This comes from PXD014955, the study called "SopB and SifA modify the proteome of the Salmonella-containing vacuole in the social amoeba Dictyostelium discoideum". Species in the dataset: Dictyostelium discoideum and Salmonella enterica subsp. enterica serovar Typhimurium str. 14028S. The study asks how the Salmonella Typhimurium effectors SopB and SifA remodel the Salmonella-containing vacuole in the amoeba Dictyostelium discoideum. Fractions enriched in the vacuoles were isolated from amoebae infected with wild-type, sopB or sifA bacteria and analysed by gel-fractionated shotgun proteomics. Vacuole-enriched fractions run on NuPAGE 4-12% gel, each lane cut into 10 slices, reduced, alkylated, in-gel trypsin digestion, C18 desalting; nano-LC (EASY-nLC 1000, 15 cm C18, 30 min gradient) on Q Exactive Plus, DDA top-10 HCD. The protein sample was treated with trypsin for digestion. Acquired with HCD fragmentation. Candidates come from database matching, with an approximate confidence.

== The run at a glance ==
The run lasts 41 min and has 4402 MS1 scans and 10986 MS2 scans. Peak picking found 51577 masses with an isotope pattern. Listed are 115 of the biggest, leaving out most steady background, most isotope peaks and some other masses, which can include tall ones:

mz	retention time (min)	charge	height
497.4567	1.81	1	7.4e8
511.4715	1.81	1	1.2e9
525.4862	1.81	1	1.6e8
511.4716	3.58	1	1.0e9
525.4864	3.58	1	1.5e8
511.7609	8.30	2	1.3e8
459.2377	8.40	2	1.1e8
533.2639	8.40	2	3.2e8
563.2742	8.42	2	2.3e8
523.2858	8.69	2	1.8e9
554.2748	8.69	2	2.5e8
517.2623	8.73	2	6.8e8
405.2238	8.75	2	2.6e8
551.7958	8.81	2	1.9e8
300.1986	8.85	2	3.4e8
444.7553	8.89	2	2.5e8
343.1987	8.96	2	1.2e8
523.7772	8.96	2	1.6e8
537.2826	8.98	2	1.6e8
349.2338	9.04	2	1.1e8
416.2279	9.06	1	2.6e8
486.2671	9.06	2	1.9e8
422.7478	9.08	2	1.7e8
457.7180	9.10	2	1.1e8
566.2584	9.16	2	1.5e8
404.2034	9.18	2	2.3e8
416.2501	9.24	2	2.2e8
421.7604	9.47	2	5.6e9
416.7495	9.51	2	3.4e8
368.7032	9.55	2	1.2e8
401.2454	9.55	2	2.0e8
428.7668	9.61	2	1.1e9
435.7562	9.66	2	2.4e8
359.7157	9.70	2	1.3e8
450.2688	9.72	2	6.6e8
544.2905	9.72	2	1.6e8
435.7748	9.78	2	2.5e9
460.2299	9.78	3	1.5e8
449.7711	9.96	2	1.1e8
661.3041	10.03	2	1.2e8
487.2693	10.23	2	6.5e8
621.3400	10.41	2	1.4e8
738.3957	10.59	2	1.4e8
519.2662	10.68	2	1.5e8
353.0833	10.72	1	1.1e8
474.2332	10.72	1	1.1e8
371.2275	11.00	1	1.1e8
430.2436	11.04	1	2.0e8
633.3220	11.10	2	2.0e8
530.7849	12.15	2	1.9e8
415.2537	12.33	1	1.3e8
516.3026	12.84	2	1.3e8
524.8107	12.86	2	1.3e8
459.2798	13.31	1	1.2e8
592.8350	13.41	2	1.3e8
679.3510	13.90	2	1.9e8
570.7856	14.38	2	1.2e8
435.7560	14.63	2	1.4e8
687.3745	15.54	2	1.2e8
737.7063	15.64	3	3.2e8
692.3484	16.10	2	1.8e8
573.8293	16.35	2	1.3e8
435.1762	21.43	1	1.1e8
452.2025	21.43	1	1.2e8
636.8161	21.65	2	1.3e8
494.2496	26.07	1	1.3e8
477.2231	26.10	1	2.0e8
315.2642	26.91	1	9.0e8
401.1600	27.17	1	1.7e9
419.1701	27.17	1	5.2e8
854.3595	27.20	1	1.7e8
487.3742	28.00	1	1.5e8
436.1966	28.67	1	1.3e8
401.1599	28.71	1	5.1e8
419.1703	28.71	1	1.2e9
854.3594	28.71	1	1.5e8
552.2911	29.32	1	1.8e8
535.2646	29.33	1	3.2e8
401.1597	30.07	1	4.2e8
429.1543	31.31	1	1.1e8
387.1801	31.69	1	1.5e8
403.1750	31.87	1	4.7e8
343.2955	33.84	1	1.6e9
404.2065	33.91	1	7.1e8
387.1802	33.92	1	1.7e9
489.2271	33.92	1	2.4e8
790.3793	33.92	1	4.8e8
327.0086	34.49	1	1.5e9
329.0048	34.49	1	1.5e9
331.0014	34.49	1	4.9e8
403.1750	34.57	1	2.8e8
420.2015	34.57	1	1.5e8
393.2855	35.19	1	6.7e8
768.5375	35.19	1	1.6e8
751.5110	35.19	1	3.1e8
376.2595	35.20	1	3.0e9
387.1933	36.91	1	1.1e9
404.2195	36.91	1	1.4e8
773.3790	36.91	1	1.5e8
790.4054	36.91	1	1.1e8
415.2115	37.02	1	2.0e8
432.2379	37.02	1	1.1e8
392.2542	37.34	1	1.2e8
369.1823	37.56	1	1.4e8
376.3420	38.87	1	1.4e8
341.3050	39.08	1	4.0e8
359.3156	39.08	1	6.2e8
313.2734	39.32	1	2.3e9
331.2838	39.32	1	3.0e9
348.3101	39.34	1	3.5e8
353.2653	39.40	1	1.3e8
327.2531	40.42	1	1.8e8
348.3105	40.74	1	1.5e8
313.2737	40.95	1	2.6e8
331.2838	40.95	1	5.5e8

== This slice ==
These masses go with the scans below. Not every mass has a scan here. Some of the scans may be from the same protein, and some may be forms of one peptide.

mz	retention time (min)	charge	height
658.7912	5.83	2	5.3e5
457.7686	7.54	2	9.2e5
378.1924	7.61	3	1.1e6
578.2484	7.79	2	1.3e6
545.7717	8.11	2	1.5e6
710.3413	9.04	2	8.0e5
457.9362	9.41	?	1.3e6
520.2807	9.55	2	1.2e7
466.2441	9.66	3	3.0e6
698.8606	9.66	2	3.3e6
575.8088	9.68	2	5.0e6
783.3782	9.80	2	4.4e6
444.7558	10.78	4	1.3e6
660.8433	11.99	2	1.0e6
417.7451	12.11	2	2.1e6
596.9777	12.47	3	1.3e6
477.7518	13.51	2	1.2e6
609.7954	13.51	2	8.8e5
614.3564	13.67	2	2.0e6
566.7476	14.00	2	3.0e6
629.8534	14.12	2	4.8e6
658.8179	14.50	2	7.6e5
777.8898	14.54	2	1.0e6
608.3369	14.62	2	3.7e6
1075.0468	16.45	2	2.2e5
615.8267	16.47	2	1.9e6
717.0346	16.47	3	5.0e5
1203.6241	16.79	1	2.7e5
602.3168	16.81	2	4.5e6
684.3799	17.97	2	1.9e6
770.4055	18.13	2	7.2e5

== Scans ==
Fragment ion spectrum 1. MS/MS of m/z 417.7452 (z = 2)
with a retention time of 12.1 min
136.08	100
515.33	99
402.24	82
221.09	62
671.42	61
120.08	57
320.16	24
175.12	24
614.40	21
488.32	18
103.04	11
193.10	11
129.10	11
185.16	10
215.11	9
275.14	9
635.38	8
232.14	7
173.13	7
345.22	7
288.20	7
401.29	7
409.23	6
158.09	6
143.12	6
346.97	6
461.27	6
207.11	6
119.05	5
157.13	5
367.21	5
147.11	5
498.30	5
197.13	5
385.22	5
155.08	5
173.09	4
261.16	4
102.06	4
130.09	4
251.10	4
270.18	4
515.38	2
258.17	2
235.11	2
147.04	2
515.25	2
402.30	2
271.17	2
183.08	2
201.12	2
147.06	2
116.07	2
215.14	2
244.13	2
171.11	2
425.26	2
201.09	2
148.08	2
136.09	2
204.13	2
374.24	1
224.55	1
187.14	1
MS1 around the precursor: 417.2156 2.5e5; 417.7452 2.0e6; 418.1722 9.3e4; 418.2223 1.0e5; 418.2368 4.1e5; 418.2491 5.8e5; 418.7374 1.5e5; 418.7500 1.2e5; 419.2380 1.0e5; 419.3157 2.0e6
Labelled peaks:
| m/z | ion |
|---|---|
| 175.12 | y(1) +R |
| 232.14 | y(2) +G |
| 345.22 | y(3) +I |
| 402.24 | y(4) +G |
| 515.33 | y(5) +L |
| 258.17 | y(5)²⁺ |
| 614.40 | y(6) +V |
| 671.42 | y(7) +G |
| 221.09 | b(2) +YG |
| 320.16 | b(3) +V |
| 158.09 | y(1)-NH3 |
| 215.11 | y(2)-NH3 |
| 385.22 | y(4)-NH3 |
| 498.30 | y(5)-NH3 |
| 193.10 | a(2) |
| 409.23 | precursor-NH3²⁺ |
| 143.12 | int. LG-CO |
| 171.11 | int. LG |
| 270.18 | int. GVL |
| 136.08 | imm Y |
Plausible peptides:
- YGVLGIGR - near certain, 99%
Source protein: Regulator of chromosome condensation domain-containing protein (DDB_G0278255, Q54YF9)

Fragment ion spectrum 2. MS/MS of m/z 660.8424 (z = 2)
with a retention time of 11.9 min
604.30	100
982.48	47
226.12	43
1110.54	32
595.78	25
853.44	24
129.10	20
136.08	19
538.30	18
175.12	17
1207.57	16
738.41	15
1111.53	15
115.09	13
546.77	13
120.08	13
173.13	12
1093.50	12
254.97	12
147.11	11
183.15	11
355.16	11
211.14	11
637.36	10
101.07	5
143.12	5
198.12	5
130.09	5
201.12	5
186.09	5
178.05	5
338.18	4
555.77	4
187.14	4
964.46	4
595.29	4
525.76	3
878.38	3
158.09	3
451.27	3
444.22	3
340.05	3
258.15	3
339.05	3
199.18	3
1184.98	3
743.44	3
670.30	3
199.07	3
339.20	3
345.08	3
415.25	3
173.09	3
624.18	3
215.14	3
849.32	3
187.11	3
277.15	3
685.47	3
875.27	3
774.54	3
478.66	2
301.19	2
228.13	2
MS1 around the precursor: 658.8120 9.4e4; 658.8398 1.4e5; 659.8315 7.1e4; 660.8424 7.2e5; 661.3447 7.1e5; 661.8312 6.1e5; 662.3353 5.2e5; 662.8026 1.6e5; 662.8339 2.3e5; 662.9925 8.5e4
Labelled peaks:
| m/z | ion |
|---|---|
| 175.12 | y(1) +R |
| 338.18 | y(2) +Y |
| 451.27 | y(3) +L |
| 538.30 | y(4) +S |
| 637.36 | y(5) +V |
| 738.41 | y(6) +T |
| 853.44 | y(7) +D |
| 982.48 | y(8) +E |
| 1110.54 | y(9) +Q |
| 555.77 | y(9)²⁺ |
| 1207.57 | y(10) +P |
| 604.30 | y(10)²⁺ |
| 211.14 | b(2) +IP |
| 339.20 | b(3) +Q |
| 158.09 | y(1)-NH3 |
| 964.46 | y(8)-H2O |
| 1093.50 | y(9)-NH3 |
| 546.77 | y(9)-H2O²⁺ |
| 595.29 | y(10)-H2O²⁺ |
| 595.78 | y(10)-NH3²⁺ |
| 183.15 | a(2) |
| 173.13 | int. TV-CO |
| 187.11 | int. VS |
| 198.12 | int. PQ-CO |
| 201.12 | int. TV |
| 226.12 | int. PQ |
| 277.15 | int. LY |
| 355.16 | int. PQE |
| 670.30 | int. PQEDTV |
| 101.07 | imm Q |
| 136.08 | imm Y |
Plausible peptides:
- IPQEDTVSLYR - near certain, 99%
Source protein: Probable threonine--tRNA ligase 1, cytoplasmic (thrS1, Q54J66)

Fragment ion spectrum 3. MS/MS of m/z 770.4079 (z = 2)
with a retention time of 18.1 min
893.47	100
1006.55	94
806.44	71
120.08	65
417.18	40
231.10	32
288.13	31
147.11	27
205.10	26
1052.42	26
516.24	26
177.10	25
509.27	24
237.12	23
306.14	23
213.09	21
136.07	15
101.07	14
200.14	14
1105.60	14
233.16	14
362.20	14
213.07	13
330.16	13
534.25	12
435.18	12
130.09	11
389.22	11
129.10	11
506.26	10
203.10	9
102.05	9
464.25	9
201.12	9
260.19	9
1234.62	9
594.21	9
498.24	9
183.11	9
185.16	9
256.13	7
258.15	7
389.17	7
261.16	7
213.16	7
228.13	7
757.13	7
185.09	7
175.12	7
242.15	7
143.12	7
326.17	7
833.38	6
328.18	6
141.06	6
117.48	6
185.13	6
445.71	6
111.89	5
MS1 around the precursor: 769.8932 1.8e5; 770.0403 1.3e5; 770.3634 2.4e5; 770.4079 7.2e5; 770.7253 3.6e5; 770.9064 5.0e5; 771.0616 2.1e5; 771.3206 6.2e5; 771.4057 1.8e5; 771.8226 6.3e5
Labelled peaks:
| m/z | ion |
|---|---|
| 147.11 | y(1) +K |
| 362.20 | y(3) +SQ |
| 509.27 | y(4) +F |
| 806.44 | y(7) +PSI |
| 893.47 | y(8) +S |
| 1006.55 | y(9) +I |
| 1105.60 | y(10) +V |
| 205.10 | b(2) +GF |
| 306.14 | b(3) +T |
| 435.18 | b(4) +E |
| 534.25 | b(5) +V |
| 129.10 | y(1)-H2O |
| 130.09 | y(1)-NH3 |
| 258.15 | y(2)-NH3 |
| 288.13 | b(3)-H2O |
| 417.18 | b(4)-H2O |
| 516.24 | b(5)-H2O |
| 177.10 | a(2) |
| 183.11 | int. IS-H2O |
| 185.16 | int. VI-CO |
| 201.12 | int. IS |
| 203.10 | int. TE-CO |
| 213.09 | int. TE-H2O |
| 213.16 | int. VI |
| 231.10 | int. TE |
| 233.16 | int. IF-CO |
| 261.16 | int. IF |
| 330.16 | int. TEV |
| 101.07 | imm Q |
| 102.05 | imm E |
| 120.08 | imm F |
Plausible peptides:
- GFTEVISPSIFSQK - near certain, 99%
Source protein: Probable threonine--tRNA ligase 1, cytoplasmic (thrS1, Q54J66)

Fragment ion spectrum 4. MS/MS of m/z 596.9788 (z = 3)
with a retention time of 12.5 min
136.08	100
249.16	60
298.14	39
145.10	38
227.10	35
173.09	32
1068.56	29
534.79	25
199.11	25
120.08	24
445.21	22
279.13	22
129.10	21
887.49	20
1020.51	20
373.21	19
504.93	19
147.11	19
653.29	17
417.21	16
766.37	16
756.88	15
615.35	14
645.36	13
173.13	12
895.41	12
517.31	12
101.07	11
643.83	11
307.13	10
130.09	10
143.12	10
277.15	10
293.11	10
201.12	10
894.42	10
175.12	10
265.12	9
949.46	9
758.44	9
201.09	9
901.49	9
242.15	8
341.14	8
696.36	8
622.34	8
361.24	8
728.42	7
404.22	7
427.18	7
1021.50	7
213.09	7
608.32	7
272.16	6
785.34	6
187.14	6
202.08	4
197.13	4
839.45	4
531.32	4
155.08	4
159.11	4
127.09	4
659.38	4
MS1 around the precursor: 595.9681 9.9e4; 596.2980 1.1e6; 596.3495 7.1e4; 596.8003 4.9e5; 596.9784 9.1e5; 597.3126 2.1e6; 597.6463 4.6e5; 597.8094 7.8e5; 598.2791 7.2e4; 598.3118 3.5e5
Labelled peaks:
| m/z | ion |
|---|---|
| 147.11 | y(1) +K |
| 373.21 | y(3) +PE |
| 615.35 | y(5) +NK |
| 728.42 | y(6) +I |
| 1068.56 | y(9) +PDQ |
| 534.79 | y(9)²⁺ |
| 608.32 | y(10)²⁺ +F |
| 643.83 | y(11)²⁺ +A |
| 756.88 | y(13)²⁺ +PE |
| 504.93 | y(13)³⁺ |
| 277.15 | b(2) +LY |
| 129.10 | y(1)-H2O |
| 130.09 | y(1)-NH3 |
| 242.15 | y(4)-H2O²⁺ |
| 839.45 | y(7)-NH3 |
| 249.16 | a(2) |
| 298.14 | int. PEA |
| 341.14 | int. PDQ |
| 445.21 | int. PEAF |
| 696.36 | int. PDQINK |
| 101.07 | imm Q |
| 120.08 | imm F |
| 136.08 | imm Y |
Plausible peptides:
- LYPEAFPDQINKPEK - near certain, 99%
Source protein: 2-oxoglutarate dehydrogenase, mitochondrial (ogdh, Q54JE4)

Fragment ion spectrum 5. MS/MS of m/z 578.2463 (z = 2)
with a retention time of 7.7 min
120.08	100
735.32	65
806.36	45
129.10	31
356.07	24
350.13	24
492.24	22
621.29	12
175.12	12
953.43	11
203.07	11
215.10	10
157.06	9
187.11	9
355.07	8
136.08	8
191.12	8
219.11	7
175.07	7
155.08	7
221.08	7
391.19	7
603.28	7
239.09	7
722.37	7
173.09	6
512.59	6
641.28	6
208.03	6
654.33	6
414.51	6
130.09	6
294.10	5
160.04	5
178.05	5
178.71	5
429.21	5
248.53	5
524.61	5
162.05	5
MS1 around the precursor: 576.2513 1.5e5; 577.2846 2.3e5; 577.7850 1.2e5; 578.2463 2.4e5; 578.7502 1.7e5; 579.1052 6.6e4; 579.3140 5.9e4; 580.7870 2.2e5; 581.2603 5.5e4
Labelled peaks:
| m/z | ion |
|---|---|
| 175.12 | y(1) +R |
| 391.19 | y(3) +SE |
| 492.24 | y(4) +T |
| 621.29 | y(5) +E |
| 735.32 | y(6) +N |
| 806.36 | y(7) +A |
| 953.43 | y(8) +F |
| 203.07 | b(2) +SD |
| 350.13 | b(3) +F |
| 603.28 | y(5)-H2O |
| 175.07 | a(2) |
| 191.12 | int. FA-CO |
| 219.11 | int. FA |
| 120.08 | imm F |
Plausible peptides:
- SDFANETSER - near certain, 99%
Source protein: Vacuolin-B (vacB, Q54WZ2) (or a close relative)

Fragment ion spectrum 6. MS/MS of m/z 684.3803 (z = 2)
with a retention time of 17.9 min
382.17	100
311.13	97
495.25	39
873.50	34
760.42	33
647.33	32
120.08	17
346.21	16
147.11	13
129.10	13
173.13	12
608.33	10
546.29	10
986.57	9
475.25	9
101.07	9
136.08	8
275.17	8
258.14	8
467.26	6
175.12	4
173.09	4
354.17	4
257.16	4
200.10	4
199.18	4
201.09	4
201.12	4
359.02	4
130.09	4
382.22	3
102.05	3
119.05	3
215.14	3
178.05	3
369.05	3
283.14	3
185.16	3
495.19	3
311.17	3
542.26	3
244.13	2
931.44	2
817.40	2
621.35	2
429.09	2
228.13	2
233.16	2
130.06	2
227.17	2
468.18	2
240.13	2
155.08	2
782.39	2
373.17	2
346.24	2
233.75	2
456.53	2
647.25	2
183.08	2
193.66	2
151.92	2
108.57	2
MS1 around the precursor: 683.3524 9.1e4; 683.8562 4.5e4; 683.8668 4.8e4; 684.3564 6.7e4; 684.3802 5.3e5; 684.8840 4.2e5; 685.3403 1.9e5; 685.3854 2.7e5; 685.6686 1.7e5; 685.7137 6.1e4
Labelled peaks:
| m/z | ion |
|---|---|
| 147.11 | y(1) +K |
| 275.17 | y(2) +Q |
| 346.21 | y(3) +A |
| 475.25 | y(4) +E |
| 546.29 | y(5) +A |
| 647.33 | y(6) +T |
| 760.42 | y(7) +I |
| 873.50 | y(8) +L |
| 183.08 | b(2) +[Gln->pyro-Glu]-QA |
| 311.13 | b(3) +Q |
| 382.17 | b(4) +A |
| 495.25 | b(5) +L |
| 608.33 | b(6) +L |
| 129.10 | y(1)-H2O |
| 130.09 | y(1)-NH3 |
| 257.16 | y(2)-H2O |
| 258.14 | y(2)-NH3 |
| 155.08 | a(2) |
| 283.14 | a(3) |
| 354.17 | a(4) |
| 467.26 | a(5) |
| 173.09 | int. TA |
| 199.18 | int. LL-CO |
| 200.10 | int. AQ |
| 201.09 | int. AE |
| 215.14 | int. IT |
| 227.17 | int. LL |
| 373.17 | int. TAEA |
| 101.07 | imm Q |
| 102.05 | imm E |
Plausible peptides:
- [Gln->pyro-Glu]-QAQALLITAEAQK - near certain, 99%
Source protein: Vacuolin-B (vacB, Q54WZ2)

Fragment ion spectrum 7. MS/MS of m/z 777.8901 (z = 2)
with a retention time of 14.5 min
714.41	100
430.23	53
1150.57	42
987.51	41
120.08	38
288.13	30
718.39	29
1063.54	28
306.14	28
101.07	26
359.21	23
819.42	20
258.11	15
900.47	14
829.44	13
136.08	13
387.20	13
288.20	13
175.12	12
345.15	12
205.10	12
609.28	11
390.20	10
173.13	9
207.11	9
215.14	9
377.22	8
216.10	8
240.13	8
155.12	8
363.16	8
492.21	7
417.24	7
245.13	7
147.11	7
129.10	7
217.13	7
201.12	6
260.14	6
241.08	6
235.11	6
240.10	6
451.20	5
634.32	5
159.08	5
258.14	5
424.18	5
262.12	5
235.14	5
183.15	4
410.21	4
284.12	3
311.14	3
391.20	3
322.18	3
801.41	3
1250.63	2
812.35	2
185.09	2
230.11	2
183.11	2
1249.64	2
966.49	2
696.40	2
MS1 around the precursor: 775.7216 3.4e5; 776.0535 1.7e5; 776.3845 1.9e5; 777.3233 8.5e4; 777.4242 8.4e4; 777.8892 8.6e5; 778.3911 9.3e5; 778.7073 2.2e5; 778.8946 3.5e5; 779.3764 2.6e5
Labelled peaks:
| m/z | ion |
|---|---|
| 175.12 | y(1) +R |
| 288.20 | y(2) +I |
| 417.24 | y(3) +E |
| 714.41 | y(6) +PTV |
| 829.44 | y(7) +D |
| 900.47 | y(8) +A |
| 987.51 | y(9) +S |
| 1150.57 | y(10) +Y |
| 1249.64 | y(11) +V |
| 205.10 | b(2) +FG |
| 306.14 | b(3) +T |
| 696.40 | y(6)-H2O |
| 288.13 | b(3)-H2O |
| 387.20 | b(4)-H2O |
| 159.08 | int. GT |
| 173.13 | int. TV-CO |
| 183.11 | int. TV-H2O |
| 201.12 | int. TV |
| 240.13 | int. GTV-H2O |
| 258.14 | int. GTV |
| 284.12 | int. ADP |
| 120.08 | imm F |
| 136.08 | imm Y |
| 1250.63 | y(11) isotope |
Plausible peptides:
- FGTVYSADPTVEIR - near certain, 99%
Source protein: Vacuolin-B (vacB, Q54WZ2)

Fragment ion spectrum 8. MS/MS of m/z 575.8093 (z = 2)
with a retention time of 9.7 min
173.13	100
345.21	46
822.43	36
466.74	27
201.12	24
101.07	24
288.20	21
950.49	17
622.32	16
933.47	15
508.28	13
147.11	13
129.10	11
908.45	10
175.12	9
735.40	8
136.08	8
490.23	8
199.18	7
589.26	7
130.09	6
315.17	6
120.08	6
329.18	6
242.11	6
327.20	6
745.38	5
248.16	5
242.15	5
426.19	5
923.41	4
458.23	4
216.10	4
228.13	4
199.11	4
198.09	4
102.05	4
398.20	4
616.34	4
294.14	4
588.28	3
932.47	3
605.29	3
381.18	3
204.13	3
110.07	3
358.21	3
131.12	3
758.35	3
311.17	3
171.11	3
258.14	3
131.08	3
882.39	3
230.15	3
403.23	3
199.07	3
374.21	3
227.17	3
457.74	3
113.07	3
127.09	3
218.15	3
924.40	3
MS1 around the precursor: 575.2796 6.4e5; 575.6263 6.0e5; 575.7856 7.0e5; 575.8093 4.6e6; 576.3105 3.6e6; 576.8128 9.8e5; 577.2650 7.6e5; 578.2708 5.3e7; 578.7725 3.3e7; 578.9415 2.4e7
Labelled peaks:
| m/z | ion |
|---|---|
| 147.11 | y(1) +K |
| 248.16 | y(2) +T |
| 345.21 | y(3) +P |
| 508.28 | y(4) +Y |
| 622.32 | y(5) +N |
| 735.40 | y(6) +I |
| 822.43 | y(7) +S |
| 950.49 | y(8) +Q |
| 201.12 | b(2) +SL |
| 329.18 | b(3) +Q |
| 129.10 | y(1)-H2O |
| 130.09 | y(1)-NH3 |
| 230.15 | y(2)-H2O |
| 327.20 | y(3)-H2O |
| 605.29 | y(5)-NH3 |
| 932.47 | y(8)-H2O |
| 933.47 | y(8)-NH3 |
| 466.74 | y(8)-H2O²⁺ |
| 311.17 | b(3)-H2O |
| 398.20 | b(4)-H2O |
| 173.13 | a(2) |
| 171.11 | int. PT-CO |
| 198.09 | int. QS-H2O |
| 199.11 | int. PT |
| 216.10 | int. QS |
| 228.13 | int. IN |
| 242.15 | int. LQ |
| 315.17 | int. SIN |
| 101.07 | imm Q |
| 136.08 | imm Y |
Plausible peptides:
- SLQSINYPTK - near certain, 99%
Source protein: Eukaryotic translation initiation factor 3 subunit C (eif3C, Q54X97)

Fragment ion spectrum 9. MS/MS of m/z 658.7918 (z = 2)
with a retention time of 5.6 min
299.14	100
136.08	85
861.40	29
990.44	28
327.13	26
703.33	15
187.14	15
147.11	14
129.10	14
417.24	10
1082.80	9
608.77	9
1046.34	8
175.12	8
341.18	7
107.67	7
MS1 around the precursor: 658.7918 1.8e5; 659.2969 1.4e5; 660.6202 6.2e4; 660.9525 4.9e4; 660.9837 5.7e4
Labelled peaks:
| m/z | ion |
|---|---|
| 147.11 | y(1) +K |
| 417.24 | y(5) |
| 703.33 | y(8) +GNN[Deamidated] |
| 861.40 | y(10) +SA |
| 990.44 | y(11) +E |
| 327.13 | b(2) +YY |
| 129.10 | y(1)-H2O |
| 299.14 | a(2) |
| 136.08 | imm Y |
Plausible peptides:
- YYESAGNN[Deamidated]GAAAK - likely, 80%
- YYESAGN[Deamidated]NGAAAK - long shot, 10%
Same sequence; the site is what is uncertain.
Source protein: Eukaryotic translation initiation factor 3 subunit C (eif3C, Q54X97)

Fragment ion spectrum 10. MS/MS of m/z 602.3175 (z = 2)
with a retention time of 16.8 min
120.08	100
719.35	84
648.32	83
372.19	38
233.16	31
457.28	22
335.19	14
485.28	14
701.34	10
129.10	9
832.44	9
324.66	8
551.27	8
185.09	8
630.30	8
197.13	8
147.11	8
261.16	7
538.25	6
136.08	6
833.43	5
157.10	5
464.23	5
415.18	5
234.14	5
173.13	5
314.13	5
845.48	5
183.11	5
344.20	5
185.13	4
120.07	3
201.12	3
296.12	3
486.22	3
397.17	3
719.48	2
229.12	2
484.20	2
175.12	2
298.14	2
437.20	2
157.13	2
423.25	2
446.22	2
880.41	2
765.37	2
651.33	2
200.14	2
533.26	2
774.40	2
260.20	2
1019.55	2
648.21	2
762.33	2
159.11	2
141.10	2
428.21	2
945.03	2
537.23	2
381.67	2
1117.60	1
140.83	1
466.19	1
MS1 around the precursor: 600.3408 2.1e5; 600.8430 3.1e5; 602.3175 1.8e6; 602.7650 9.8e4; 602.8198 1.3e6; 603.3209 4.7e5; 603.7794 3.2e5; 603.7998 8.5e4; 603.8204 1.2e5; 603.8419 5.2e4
Labelled peaks:
| m/z | ion |
|---|---|
| 147.11 | y(1) +K |
| 234.14 | y(2) +S |
| 335.19 | y(3) +T |
| 464.23 | y(4) +E |
| 551.27 | y(5) +S |
| 648.32 | y(6) +P |
| 324.66 | y(6)²⁺ |
| 719.35 | y(7) +A |
| 832.44 | y(8) +I |
| 372.19 | b(3) +[Gln->pyro-Glu]-QIF |
| 485.28 | b(4) +I |
| 129.10 | y(1)-H2O |
| 446.22 | y(4)-H2O |
| 533.26 | y(5)-H2O |
| 630.30 | y(6)-H2O |
| 701.34 | y(7)-H2O |
| 197.13 | a(2) |
| 344.20 | a(3) |
| 457.28 | a(4) |
| 157.10 | int. PS-CO |
| 157.13 | int. IA-CO |
| 185.09 | int. PS |
| 185.13 | int. IA |
| 233.16 | int. IF-CO |
| 261.16 | int. IF |
| 296.12 | int. PSE-H2O |
| 314.13 | int. PSE |
| 415.18 | int. PSET |
| 120.08 | imm F |
Plausible peptides:
- [Gln->pyro-Glu]-QIFIAPSETSK - near certain, 99%
Source protein: Eukaryotic translation initiation factor 3 subunit C (eif3C, Q54X97)

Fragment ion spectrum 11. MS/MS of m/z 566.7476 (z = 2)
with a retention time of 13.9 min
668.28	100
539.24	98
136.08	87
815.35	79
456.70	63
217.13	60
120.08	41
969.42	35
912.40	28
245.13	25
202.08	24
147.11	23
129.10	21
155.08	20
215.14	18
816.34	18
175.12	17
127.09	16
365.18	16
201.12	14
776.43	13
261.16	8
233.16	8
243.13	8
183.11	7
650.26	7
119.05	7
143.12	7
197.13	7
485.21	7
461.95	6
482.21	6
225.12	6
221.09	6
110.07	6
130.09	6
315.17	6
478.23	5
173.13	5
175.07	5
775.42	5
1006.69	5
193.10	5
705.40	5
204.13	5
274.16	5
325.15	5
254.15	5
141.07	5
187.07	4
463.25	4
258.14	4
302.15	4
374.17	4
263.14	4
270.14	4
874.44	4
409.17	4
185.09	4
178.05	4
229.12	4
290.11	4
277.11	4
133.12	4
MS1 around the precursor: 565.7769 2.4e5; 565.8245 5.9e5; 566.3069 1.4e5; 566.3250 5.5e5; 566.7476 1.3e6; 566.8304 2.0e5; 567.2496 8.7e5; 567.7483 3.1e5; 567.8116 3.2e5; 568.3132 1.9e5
Labelled peaks:
| m/z | ion |
|---|---|
| 175.12 | y(1) +R |
| 482.21 | y(3) +FC[Carbamidomethyl] |
| 539.24 | y(4) +G |
| 668.28 | y(5) +E |
| 815.35 | y(6) +F |
| 912.40 | y(7) +P |
| 456.70 | y(7)²⁺ |
| 969.42 | y(8) +G |
| 485.21 | y(8)²⁺ |
| 221.09 | b(2) +YG |
| 193.10 | a(2) |
| 127.09 | int. GP-CO |
| 155.08 | int. GP |
| 187.07 | int. EG |
| 217.13 | int. PF-CO |
| 245.13 | int. PF |
| 277.11 | int. FE |
| 302.15 | int. GPF |
| 120.08 | imm F |
| 136.08 | imm Y |
Plausible peptides:
- YGPFEGFC[Carbamidomethyl]R - near certain, 99%
Source protein: Substrate-adhesion molecule (sadA, Q8I7T3)

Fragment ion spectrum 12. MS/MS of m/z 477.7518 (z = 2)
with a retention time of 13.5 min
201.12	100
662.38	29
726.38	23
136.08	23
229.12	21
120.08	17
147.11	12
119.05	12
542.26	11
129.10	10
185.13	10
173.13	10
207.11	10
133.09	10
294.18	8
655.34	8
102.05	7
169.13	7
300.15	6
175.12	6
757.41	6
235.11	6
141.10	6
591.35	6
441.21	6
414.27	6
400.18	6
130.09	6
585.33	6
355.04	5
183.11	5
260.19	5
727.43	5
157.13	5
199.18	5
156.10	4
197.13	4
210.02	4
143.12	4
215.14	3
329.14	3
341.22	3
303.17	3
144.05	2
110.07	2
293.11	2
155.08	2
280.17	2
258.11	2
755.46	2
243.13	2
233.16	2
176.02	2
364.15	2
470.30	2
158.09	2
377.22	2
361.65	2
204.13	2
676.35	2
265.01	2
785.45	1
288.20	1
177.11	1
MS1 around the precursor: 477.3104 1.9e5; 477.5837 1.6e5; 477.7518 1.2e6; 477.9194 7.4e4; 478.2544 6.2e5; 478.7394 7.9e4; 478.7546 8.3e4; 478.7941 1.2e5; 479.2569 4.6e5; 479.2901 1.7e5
Labelled peaks:
| m/z | ion |
|---|---|
| 147.11 | y(1) +K |
| 294.18 | y(2) +F |
| 441.21 | y(3) +M[Oxidation] |
| 542.26 | y(4) +T |
| 655.34 | y(5) +L |
| 726.38 | y(6) +A |
| 229.12 | b(2) +DI |
| 300.15 | b(3) +A |
| 129.10 | y(1)-H2O |
| 130.09 | y(1)-NH3 |
| 377.22 | y(3)-CH4SO |
| 591.35 | y(5)-CH4SO |
| 662.38 | y(6)-CH4SO |
| 201.12 | a(2) |
| 157.13 | int. IA-CO |
| 185.13 | int. IA |
| 197.13 | int. LT-H2O |
| 215.14 | int. LT |
| 120.08 | imm F |
Plausible peptides:
- DIALTM[Oxidation]FK - near certain, 99%
Source protein: Probable threonine--tRNA ligase 1, cytoplasmic (thrS1, Q54J66)

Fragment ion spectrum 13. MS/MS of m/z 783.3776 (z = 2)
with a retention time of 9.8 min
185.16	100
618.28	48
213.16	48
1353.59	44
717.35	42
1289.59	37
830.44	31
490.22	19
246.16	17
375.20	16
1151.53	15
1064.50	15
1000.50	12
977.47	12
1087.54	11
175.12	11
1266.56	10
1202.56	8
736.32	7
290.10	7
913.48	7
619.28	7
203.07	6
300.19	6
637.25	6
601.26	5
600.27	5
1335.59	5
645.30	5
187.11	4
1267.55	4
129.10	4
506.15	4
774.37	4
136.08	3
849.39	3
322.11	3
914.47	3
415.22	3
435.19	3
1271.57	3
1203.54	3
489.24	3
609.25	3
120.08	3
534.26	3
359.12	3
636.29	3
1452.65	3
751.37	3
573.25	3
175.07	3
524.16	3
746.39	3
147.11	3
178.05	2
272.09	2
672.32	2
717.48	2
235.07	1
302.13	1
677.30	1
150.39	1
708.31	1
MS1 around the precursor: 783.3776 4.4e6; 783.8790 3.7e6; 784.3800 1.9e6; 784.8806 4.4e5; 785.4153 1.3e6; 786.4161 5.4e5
Labelled peaks:
| m/z | ion |
|---|---|
| 175.12 | y(1) +R |
| 246.16 | y(2) +A |
| 375.20 | y(3) +E |
| 490.22 | y(4) +D |
| 618.28 | y(5) +Q |
| 717.35 | y(6) +V |
| 830.44 | y(7) +L |
| 977.47 | y(8) +M[Oxidation] |
| 489.24 | y(8)²⁺ |
| 1064.50 | y(9) +S |
| 1151.53 | y(10) +S |
| 1266.56 | y(11) +D |
| 1353.59 | y(12) +S |
| 677.30 | y(12)²⁺ |
| 1452.65 | y(13) +V |
| 213.16 | b(2) +IV |
| 300.19 | b(3) +S |
| 415.22 | b(4) +D |
| 736.32 | b(7) +SSM[Oxidation] |
| 600.27 | y(5)-H2O |
| 601.26 | y(5)-NH3 |
| 913.48 | y(8)-CH4SO |
| 1000.50 | y(9)-CH4SO |
| 1087.54 | y(10)-CH4SO |
| 1202.56 | y(11)-CH4SO |
| 1289.59 | y(12)-CH4SO |
| 1335.59 | y(12)-H2O |
| 645.30 | y(12)-CH4SO²⁺ |
| 672.32 | b(7)-CH4SO |
| 185.16 | a(2) |
| 774.37 | precursor-H2O²⁺ |
| 175.07 | int. SS |
| 187.11 | int. VS |
| 203.07 | int. SD |
| 235.07 | int. SM[Oxidation] |
| 272.09 | int. SDS-H2O |
| 290.10 | int. SDS |
| 302.13 | int. VSD |
| 322.11 | int. SSM[Oxidation] |
| 435.19 | int. SSM[Oxidation]L |
Plausible peptides:
- IVSDSSM[Oxidation]LVQDEAR - near certain, 99%
Source protein: Uncharacterized protein (DDB_G0281935, Q54T80)

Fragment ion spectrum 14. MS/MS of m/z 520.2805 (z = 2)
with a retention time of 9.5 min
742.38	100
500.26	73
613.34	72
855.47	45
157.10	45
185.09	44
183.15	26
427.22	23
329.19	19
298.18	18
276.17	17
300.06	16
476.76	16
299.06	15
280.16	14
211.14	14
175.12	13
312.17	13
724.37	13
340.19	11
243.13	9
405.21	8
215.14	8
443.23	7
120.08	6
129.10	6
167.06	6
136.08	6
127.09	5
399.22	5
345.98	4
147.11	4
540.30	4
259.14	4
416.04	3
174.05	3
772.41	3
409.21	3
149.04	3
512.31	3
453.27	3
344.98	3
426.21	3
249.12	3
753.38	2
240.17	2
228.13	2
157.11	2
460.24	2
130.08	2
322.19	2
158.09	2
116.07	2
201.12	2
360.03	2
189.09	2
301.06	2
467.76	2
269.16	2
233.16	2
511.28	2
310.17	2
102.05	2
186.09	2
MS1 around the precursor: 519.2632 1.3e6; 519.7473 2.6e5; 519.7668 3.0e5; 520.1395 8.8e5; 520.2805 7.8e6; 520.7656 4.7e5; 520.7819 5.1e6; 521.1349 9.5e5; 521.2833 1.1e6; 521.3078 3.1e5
Labelled peaks:
| m/z | ion |
|---|---|
| 175.12 | y(1) +R |
| 329.19 | y(3) +PG |
| 443.23 | y(4) +N |
| 500.26 | y(5) +G |
| 613.34 | y(6) +L |
| 742.38 | y(7) +E |
| 855.47 | y(8) +I |
| 476.76 | y(9)²⁺ +P |
| 185.09 | b(2) +SP |
| 298.18 | b(3) +I |
| 427.22 | b(4) +E |
| 540.30 | b(5) +L |
| 157.11 | y(1)-H2O |
| 158.09 | y(1)-NH3 |
| 312.17 | y(3)-NH3 |
| 426.21 | y(4)-NH3 |
| 724.37 | y(7)-H2O |
| 467.76 | y(9)-H2O²⁺ |
| 280.16 | b(3)-H2O |
| 409.21 | b(4)-H2O |
| 157.10 | a(2) |
| 399.22 | a(4) |
| 512.31 | a(5) |
| 511.28 | precursor-H2O²⁺ |
| 183.15 | int. PI-CO |
| 211.14 | int. PI |
| 215.14 | int. IE-CO |
| 243.13 | int. IE |
| 340.19 | int. PIE |
| 453.27 | int. PIEL |
| 102.05 | imm E |
| 186.09 | b(2) isotope |
Plausible peptides:
- SPIELGNPGR - near certain, 99%
Source protein: 2-oxoglutarate dehydrogenase, mitochondrial (ogdh, Q54JE4)

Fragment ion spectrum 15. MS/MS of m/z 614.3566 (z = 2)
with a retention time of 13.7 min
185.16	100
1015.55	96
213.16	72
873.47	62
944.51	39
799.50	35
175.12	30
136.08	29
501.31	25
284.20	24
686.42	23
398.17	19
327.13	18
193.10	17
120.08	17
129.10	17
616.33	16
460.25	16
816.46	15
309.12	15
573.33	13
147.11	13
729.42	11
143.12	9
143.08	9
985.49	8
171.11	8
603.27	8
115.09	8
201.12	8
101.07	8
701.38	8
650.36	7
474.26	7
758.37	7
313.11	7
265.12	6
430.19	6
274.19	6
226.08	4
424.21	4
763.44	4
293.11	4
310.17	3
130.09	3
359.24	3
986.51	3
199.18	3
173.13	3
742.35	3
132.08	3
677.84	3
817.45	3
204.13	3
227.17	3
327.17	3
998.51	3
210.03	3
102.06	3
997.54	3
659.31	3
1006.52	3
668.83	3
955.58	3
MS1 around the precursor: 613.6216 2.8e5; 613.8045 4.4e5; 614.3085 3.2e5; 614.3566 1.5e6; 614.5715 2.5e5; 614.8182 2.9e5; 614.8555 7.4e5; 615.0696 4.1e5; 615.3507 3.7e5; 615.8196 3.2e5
Labelled peaks:
| m/z | ion |
|---|---|
| 175.12 | y(1) +R |
| 274.19 | y(2) +V |
| 501.31 | y(4) +NI |
| 616.33 | y(5) +D |
| 729.42 | y(6) +L |
| 816.46 | y(7) +S |
| 873.47 | y(8) +G |
| 944.51 | y(9) +A |
| 1015.55 | y(10) +A |
| 213.16 | b(2) +LV |
| 284.20 | b(3) +A |
| 997.54 | y(10)-H2O |
| 998.51 | y(10)-NH3 |
| 185.16 | a(2) |
| 115.09 | int. AA-CO |
| 143.08 | int. AA |
| 143.12 | int. VA-CO |
| 171.11 | int. VA |
| 173.13 | int. SL-CO |
| 201.12 | int. SL |
| 430.19 | int. SLDN |
Plausible peptides:
- LVAAGSLDNIVR - near certain, 99%
Source protein: General transcriptional corepressor tupA (tupA, O76734)

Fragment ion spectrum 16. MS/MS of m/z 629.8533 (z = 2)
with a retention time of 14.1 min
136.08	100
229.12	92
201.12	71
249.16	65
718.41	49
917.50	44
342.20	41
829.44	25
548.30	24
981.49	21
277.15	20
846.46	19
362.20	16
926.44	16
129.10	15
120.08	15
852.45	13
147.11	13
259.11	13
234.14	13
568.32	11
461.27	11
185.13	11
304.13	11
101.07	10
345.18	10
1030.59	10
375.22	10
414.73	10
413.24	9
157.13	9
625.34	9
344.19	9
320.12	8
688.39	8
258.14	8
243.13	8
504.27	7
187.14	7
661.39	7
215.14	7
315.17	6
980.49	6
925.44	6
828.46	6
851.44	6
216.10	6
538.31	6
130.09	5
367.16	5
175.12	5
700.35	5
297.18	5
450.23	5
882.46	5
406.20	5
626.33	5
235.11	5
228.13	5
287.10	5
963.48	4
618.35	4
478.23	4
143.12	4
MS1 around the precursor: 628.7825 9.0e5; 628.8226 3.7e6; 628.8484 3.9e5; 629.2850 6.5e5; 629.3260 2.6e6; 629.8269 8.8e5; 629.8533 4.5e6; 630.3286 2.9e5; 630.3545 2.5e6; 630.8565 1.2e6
Labelled peaks:
| m/z | ion |
|---|---|
| 147.11 | y(1) +K |
| 234.14 | y(2) +S |
| 362.20 | y(3) +Q |
| 461.27 | y(4) +V |
| 548.30 | y(5) +S |
| 661.39 | y(6) +L |
| 718.41 | y(7) +G |
| 846.46 | y(8) +Q |
| 917.50 | y(9) +A |
| 1030.59 | y(10) +L |
| 229.12 | b(2) +DL |
| 342.20 | b(3) +L |
| 413.24 | b(4) +A |
| 129.10 | y(1)-H2O |
| 130.09 | y(1)-NH3 |
| 344.19 | y(3)-H2O |
| 345.18 | y(3)-NH3 |
| 829.44 | y(8)-NH3 |
| 414.73 | y(8)-H2O²⁺ |
| 201.12 | a(2) |
| 157.13 | int. LA-CO |
| 185.13 | int. LA |
| 216.10 | int. QS |
| 228.13 | int. VQ |
| 258.14 | int. GLS |
| 315.17 | int. SVQ |
| 101.07 | imm Q |
Plausible peptides:
- DLLAQGLSVQSK - near certain, 99%
Source protein: Eukaryotic translation initiation factor 3 subunit C (eif3C, Q54X97)

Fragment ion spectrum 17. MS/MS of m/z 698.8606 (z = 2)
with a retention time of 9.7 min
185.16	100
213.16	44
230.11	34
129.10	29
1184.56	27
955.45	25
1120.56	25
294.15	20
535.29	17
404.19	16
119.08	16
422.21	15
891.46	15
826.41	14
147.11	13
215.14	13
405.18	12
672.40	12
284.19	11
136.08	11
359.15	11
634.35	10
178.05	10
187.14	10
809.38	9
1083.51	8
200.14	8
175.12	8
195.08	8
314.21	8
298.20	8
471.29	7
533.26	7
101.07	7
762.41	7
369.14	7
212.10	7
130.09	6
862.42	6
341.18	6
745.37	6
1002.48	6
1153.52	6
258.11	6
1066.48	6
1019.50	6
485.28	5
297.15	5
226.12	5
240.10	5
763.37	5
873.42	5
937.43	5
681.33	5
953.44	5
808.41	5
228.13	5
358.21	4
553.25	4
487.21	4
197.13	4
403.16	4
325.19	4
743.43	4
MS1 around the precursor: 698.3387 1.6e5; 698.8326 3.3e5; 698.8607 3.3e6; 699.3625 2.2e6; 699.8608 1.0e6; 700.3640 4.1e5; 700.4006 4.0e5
Labelled peaks:
| m/z | ion |
|---|---|
| 147.11 | y(1) +K |
| 294.15 | y(2) +M[Oxidation] |
| 422.21 | y(3) +Q |
| 535.29 | y(4) +L |
| 826.41 | y(6) +QY |
| 955.45 | y(7) +E |
| 1083.51 | y(8) +Q |
| 1184.56 | y(9) +T |
| 213.16 | b(2) +VI |
| 314.21 | b(3) +T |
| 862.42 | b(7) |
| 129.10 | y(1)-H2O |
| 130.09 | y(1)-NH3 |
| 358.21 | y(3)-CH4SO |
| 404.19 | y(3)-H2O |
| 405.18 | y(3)-NH3 |
| 471.29 | y(4)-CH4SO |
| 634.35 | y(5)-CH4SO |
| 681.33 | y(5)-NH3 |
| 762.41 | y(6)-CH4SO |
| 809.38 | y(6)-NH3 |
| 891.46 | y(7)-CH4SO |
| 1066.48 | y(8)-NH3 |
| 533.26 | y(8)-H2O²⁺ |
| 1120.56 | y(9)-CH4SO |
| 185.16 | a(2) |
| 187.14 | int. IT-CO |
| 197.13 | int. IT-H2O |
| 212.10 | int. TQ-H2O |
| 215.14 | int. IT |
| 230.11 | int. TQ |
| 240.10 | int. QE-H2O |
| 258.11 | int. QE |
| 359.15 | int. TQE |
| 487.21 | int. TQEQ |
| 101.07 | imm Q |
| 136.08 | imm Y |
Plausible peptides:
- VITQEQYLQM[Oxidation]K - near certain, 99%
Source protein: 2-oxoglutarate dehydrogenase, mitochondrial (ogdh, Q54JE4)

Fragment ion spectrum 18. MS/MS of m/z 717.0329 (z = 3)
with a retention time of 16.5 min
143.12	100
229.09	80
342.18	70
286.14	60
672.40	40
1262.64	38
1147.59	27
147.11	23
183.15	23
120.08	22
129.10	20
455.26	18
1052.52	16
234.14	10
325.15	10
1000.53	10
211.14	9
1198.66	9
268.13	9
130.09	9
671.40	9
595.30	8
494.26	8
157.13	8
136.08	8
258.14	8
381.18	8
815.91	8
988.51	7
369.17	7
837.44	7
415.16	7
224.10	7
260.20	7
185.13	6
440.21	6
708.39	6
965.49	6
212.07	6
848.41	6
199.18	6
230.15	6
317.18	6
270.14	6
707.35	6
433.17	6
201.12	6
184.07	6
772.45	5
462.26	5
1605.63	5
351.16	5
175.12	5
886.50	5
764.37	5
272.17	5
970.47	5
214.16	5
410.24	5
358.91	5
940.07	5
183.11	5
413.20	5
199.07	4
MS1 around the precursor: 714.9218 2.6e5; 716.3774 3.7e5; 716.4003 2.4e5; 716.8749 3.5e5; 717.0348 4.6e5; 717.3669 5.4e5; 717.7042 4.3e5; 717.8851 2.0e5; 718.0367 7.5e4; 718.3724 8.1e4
Labelled peaks:
| m/z | ion |
|---|---|
| 147.11 | y(1) +K |
| 234.14 | y(2) +S |
| 381.18 | y(3) +M[Oxidation] |
| 494.26 | y(4) +L |
| 595.30 | y(5) +T |
| 708.39 | y(6) +I |
| 965.49 | y(8) +EQ |
| 1052.52 | y(9) +S |
| 1262.64 | y(11) +PL |
| 229.09 | b(2) +NN |
| 342.18 | b(3) +I |
| 455.26 | b(4) +I |
| 129.10 | y(1)-H2O |
| 130.09 | y(1)-NH3 |
| 317.18 | y(3)-CH4SO |
| 772.45 | y(7)-CH4SO |
| 1147.59 | y(10)-H2O |
| 1198.66 | y(11)-CH4SO |
| 212.07 | b(2)-NH3 |
| 325.15 | b(3)-NH3 |
| 268.13 | int. PST-H2O |
| 286.14 | int. PST |
| 433.17 | int. PSTM[Oxidation] |
Plausible peptides:
- NNIIPSTM[Oxidation]PLSEQITLM[Oxidation]SK - near certain, 99%
Source protein: Eukaryotic translation initiation factor 3 subunit C (eif3C, Q54X97)

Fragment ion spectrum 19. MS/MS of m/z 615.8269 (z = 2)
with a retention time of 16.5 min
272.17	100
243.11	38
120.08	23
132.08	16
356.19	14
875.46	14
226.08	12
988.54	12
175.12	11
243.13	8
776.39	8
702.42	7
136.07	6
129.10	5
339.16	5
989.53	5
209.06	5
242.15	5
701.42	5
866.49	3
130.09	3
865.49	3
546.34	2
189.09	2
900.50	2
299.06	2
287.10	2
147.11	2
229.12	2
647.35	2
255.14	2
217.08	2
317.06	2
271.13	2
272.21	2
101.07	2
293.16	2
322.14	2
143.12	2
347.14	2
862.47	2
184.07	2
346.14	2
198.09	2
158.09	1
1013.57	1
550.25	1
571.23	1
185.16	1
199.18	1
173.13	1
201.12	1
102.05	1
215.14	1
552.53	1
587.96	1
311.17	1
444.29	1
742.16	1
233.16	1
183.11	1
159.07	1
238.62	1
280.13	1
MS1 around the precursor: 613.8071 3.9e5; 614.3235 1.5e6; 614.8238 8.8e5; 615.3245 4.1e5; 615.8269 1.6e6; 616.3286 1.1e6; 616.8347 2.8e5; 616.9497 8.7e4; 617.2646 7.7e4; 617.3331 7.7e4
Labelled peaks:
| m/z | ion |
|---|---|
| 175.12 | y(1) +R |
| 272.17 | y(2) +P |
| 647.35 | y(5) +LFD |
| 776.39 | y(6) +E |
| 875.46 | y(7) +V |
| 988.54 | y(8) +I |
| 243.11 | b(2) +NQ |
| 356.19 | b(3) +I |
| 158.09 | y(1)-NH3 |
| 255.14 | y(2)-NH3 |
| 226.08 | b(2)-NH3 |
| 339.16 | b(3)-NH3 |
| 201.12 | int. VE-CO |
| 215.14 | int. EL-CO |
| 229.12 | int. VE |
| 242.15 | int. QI |
| 243.13 | int. EL |
| 101.07 | imm Q |
| 102.05 | imm E |
| 120.08 | imm F |
Plausible peptides:
- NQIVELFDPR - near certain, 99%
Source protein: Vacuolin-B (vacB, Q54WZ2)

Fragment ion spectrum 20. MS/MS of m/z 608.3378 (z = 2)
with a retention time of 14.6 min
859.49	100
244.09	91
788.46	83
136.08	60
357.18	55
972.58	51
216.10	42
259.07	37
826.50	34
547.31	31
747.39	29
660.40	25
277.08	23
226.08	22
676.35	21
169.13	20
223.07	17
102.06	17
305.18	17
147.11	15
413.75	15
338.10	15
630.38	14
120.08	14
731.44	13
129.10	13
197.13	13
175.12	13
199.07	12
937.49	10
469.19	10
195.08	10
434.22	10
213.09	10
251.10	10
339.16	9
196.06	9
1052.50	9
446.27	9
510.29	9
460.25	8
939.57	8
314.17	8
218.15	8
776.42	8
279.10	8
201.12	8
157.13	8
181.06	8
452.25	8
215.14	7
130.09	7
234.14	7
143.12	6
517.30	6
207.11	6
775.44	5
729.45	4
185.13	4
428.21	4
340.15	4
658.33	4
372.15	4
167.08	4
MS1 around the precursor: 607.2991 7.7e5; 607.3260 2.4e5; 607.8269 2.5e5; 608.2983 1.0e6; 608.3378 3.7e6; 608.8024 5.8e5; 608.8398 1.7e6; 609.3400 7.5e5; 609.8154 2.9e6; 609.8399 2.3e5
Labelled peaks:
| m/z | ion |
|---|---|
| 175.12 | y(1) +R |
| 446.27 | y(4) +GLT |
| 547.31 | y(5) +T |
| 660.40 | y(6) +L |
| 731.44 | y(7) +A |
| 788.46 | y(8) +G |
| 859.49 | y(9) +A |
| 972.58 | y(10) +L |
| 244.09 | b(2) +NE |
| 357.18 | b(3) +L |
| 428.21 | b(4) +A |
| 226.08 | b(2)-H2O |
| 339.16 | b(3)-H2O |
| 340.15 | b(3)-NH3 |
| 216.10 | a(2) |
| 157.13 | int. LA-CO |
| 185.13 | int. LA |
| 197.13 | int. LT-H2O |
| 215.14 | int. LT |
| 314.17 | int. ELA |
| 102.06 | imm E |
Plausible peptides:
- NELAGALTGLTR - near certain, 99%
Source protein: Probable threonine--tRNA ligase 1, cytoplasmic (thrS1, Q54J66)

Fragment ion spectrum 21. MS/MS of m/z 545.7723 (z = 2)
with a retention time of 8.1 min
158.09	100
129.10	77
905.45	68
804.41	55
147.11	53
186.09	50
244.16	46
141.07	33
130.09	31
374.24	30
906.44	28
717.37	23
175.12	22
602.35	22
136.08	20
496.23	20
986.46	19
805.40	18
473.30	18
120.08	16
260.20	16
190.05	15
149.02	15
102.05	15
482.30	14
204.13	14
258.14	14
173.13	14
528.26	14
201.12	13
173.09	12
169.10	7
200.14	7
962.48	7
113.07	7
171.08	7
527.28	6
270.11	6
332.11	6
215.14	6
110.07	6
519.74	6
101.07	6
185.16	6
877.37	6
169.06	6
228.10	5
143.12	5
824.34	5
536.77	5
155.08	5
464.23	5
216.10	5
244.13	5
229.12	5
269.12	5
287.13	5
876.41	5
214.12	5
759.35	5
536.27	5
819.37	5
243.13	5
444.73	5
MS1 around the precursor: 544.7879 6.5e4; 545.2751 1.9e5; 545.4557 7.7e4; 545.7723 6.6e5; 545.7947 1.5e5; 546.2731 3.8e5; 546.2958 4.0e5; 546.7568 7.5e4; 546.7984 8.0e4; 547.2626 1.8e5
Labelled peaks:
| m/z | ion |
|---|---|
| 147.11 | y(1) +K |
| 260.20 | y(2) +L |
| 374.24 | y(3) +N |
| 473.30 | y(4) +V |
| 602.35 | y(5) +E |
| 717.37 | y(6) +D |
| 804.41 | y(7) +S |
| 905.45 | y(8) +T |
| 186.09 | b(2) +NA |
| 287.13 | b(3) +T |
| 129.10 | y(1)-H2O |
| 130.09 | y(1)-NH3 |
| 444.73 | y(8)-NH3²⁺ |
| 169.06 | b(2)-NH3 |
| 269.12 | b(3)-H2O |
| 270.11 | b(3)-NH3 |
| 158.09 | a(2) |
| 536.77 | precursor-H2O²⁺ |
| 155.08 | int. AT-H2O |
| 173.09 | int. AT |
| 201.12 | int. EV-CO |
| 214.12 | int. VN |
| 229.12 | int. EV |
| 332.11 | int. SDE |
| 102.05 | imm E |
Plausible peptides:
- NATSDEVNLK - near certain, 99%
Source protein: Vacuolin-B (vacB, Q54WZ2) (or a close relative)

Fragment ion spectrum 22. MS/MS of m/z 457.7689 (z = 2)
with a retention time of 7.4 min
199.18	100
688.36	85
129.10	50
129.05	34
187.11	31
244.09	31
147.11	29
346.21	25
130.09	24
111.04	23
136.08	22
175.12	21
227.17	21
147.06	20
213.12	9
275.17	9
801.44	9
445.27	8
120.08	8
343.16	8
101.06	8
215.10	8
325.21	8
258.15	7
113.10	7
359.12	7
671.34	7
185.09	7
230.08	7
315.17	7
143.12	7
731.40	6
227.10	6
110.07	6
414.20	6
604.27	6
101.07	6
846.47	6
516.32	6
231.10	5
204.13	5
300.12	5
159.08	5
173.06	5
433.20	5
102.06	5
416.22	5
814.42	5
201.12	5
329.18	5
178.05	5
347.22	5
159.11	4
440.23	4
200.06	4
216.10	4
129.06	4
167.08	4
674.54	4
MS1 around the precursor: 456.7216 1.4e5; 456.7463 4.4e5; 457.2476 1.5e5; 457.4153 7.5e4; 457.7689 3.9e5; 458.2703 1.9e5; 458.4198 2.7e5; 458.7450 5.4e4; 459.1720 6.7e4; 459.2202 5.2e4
Labelled peaks:
| m/z | ion |
|---|---|
| 147.11 | y(1) +K |
| 275.17 | y(2) +Q |
| 346.21 | y(3) +A |
| 445.27 | y(4) +V |
| 688.36 | y(6) +NE |
| 801.44 | y(7) +I |
| 227.17 | b(2) +LI |
| 129.10 | y(1)-H2O |
| 130.09 | y(1)-NH3 |
| 258.15 | y(2)-NH3 |
| 329.18 | y(3)-NH3 |
| 199.18 | a(2) |
| 216.10 | int. NE-CO |
| 244.09 | int. NE |
| 343.16 | int. NEV |
| 414.20 | int. NEVA |
| 101.07 | imm Q |
| 102.06 | imm E |
Plausible peptides:
- LINEVAQK - near certain, 99%
Source protein: Probable threonine--tRNA ligase 1, cytoplasmic (thrS1, Q54J66)

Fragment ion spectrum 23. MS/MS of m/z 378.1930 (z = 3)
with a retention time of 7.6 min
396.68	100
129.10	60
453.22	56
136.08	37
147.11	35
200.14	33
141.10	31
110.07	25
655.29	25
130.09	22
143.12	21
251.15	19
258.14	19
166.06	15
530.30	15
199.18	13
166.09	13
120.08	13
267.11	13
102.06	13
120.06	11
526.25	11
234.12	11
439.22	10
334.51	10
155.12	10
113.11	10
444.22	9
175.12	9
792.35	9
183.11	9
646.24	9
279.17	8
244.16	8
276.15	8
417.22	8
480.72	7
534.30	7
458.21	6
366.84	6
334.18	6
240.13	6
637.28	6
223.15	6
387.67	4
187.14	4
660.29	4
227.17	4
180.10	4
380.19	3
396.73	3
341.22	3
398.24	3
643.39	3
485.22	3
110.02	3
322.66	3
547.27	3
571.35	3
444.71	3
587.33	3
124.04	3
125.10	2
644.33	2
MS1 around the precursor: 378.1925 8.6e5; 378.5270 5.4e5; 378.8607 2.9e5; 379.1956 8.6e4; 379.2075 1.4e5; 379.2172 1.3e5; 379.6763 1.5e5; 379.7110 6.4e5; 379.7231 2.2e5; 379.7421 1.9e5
Labelled peaks:
| m/z | ion |
|---|---|
| 147.11 | y(1) +K |
| 276.15 | y(2) +E |
| 439.22 | y(3) +Y |
| 526.25 | y(4) +S |
| 655.29 | y(5) +E |
| 792.35 | y(6) +H |
| 396.68 | y(6)²⁺ |
| 453.22 | y(7)²⁺ +I |
| 341.22 | b(3) +NII |
| 129.10 | y(1)-H2O |
| 130.09 | y(1)-NH3 |
| 258.14 | y(2)-H2O |
| 637.28 | y(5)-H2O |
| 387.67 | y(6)-H2O²⁺ |
| 444.22 | y(7)-H2O²⁺ |
| 444.71 | y(7)-NH3²⁺ |
| 485.22 | b(8)-NH3²⁺ |
| 200.14 | a(2) |
| 199.18 | int. II-CO |
| 223.15 | int. IH-CO |
| 227.17 | int. II |
| 251.15 | int. IH |
| 267.11 | int. HE |
| 380.19 | int. IHE |
| 102.06 | imm E |
| 110.07 | imm H |
| 136.08 | imm Y |
Plausible peptides:
- NIIHESYEK - near certain, 99%
Source protein: 2-oxoglutarate dehydrogenase, mitochondrial (ogdh, Q54JE4)

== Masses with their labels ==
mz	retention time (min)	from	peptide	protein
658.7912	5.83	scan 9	YYESAGNN[Deamidated]GAAAK (site uncertain)	eif3C
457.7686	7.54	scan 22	LINEVAQK	thrS1
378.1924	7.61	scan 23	NIIHESYEK	ogdh
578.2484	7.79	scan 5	SDFANETSER	vacB (or a close relative)
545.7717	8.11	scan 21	NATSDEVNLK	vacB (or a close relative)
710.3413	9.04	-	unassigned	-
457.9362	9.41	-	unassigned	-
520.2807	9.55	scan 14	SPIELGNPGR	ogdh
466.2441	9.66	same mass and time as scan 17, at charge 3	VITQEQYLQM[Oxidation]K	ogdh
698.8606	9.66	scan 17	VITQEQYLQM[Oxidation]K	ogdh
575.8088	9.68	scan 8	SLQSINYPTK	eif3C
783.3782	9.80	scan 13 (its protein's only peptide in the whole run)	IVSDSSM[Oxidation]LVQDEAR	Uncharacterized protein (Q54T80) (rests on one peptide)
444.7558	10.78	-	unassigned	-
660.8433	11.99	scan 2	IPQEDTVSLYR	thrS1
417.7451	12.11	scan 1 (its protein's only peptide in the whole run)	YGVLGIGR	Regulator of chromosome condensation domain-containing protein (Q54YF9) (rests on one peptide)
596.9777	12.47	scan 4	LYPEAFPDQINKPEK	ogdh
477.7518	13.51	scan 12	DIALTM[Oxidation]FK	thrS1
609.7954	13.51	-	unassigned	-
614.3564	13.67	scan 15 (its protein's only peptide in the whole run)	LVAAGSLDNIVR	tupA (rests on one peptide)
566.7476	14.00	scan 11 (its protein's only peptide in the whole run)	YGPFEGFC[Carbamidomethyl]R	sadA (rests on one peptide)
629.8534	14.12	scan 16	DLLAQGLSVQSK	eif3C
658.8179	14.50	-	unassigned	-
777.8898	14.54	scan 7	FGTVYSADPTVEIR	vacB
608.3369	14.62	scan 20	NELAGALTGLTR	thrS1
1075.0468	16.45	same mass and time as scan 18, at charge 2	NNIIPSTM[Oxidation]PLSEQITLM[Oxidation]SK	eif3C
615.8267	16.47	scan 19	NQIVELFDPR	vacB
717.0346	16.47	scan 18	NNIIPSTM[Oxidation]PLSEQITLM[Oxidation]SK	eif3C
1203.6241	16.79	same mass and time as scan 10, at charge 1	[Gln->pyro-Glu]-QIFIAPSETSK	eif3C
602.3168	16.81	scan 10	[Gln->pyro-Glu]-QIFIAPSETSK	eif3C
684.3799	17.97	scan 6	[Gln->pyro-Glu]-QAQALLITAEAQK	vacB
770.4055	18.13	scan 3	GFTEVISPSIFSQK	thrS1

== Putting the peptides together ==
- Scans 2, 3, 12, 20 and 22: 5 peptides of Probable threonine--tRNA ligase 1, cytoplasmic (thrS1, Q54J66). These scans cover residues 195-202, 218-225, 237-247, 362-375 and 437-448 of its 710 residues.
- Scans 4, 14, 17 and 23: 4 peptides of 2-oxoglutarate dehydrogenase, mitochondrial (ogdh, Q54JE4). These scans cover residues 541-560, 585-594 and 873-887 of its 1013 residues.
- Scans 5, 6, 7, 19 and 21: 5 peptides of Vacuolin-B (vacB, Q54WZ2). These scans cover residues 49-58, 100-109, 113-126, 330-339 and 516-528 of its 592 residues. 2 of the peptides could also come from a close relative.
- Scans 8, 9, 10, 16 and 18: 5 peptides of Eukaryotic translation initiation factor 3 subunit C (eif3C, Q54X97). These scans cover residues 443-452, 474-486, 504-522, 613-624 and 693-703 of its 936 residues.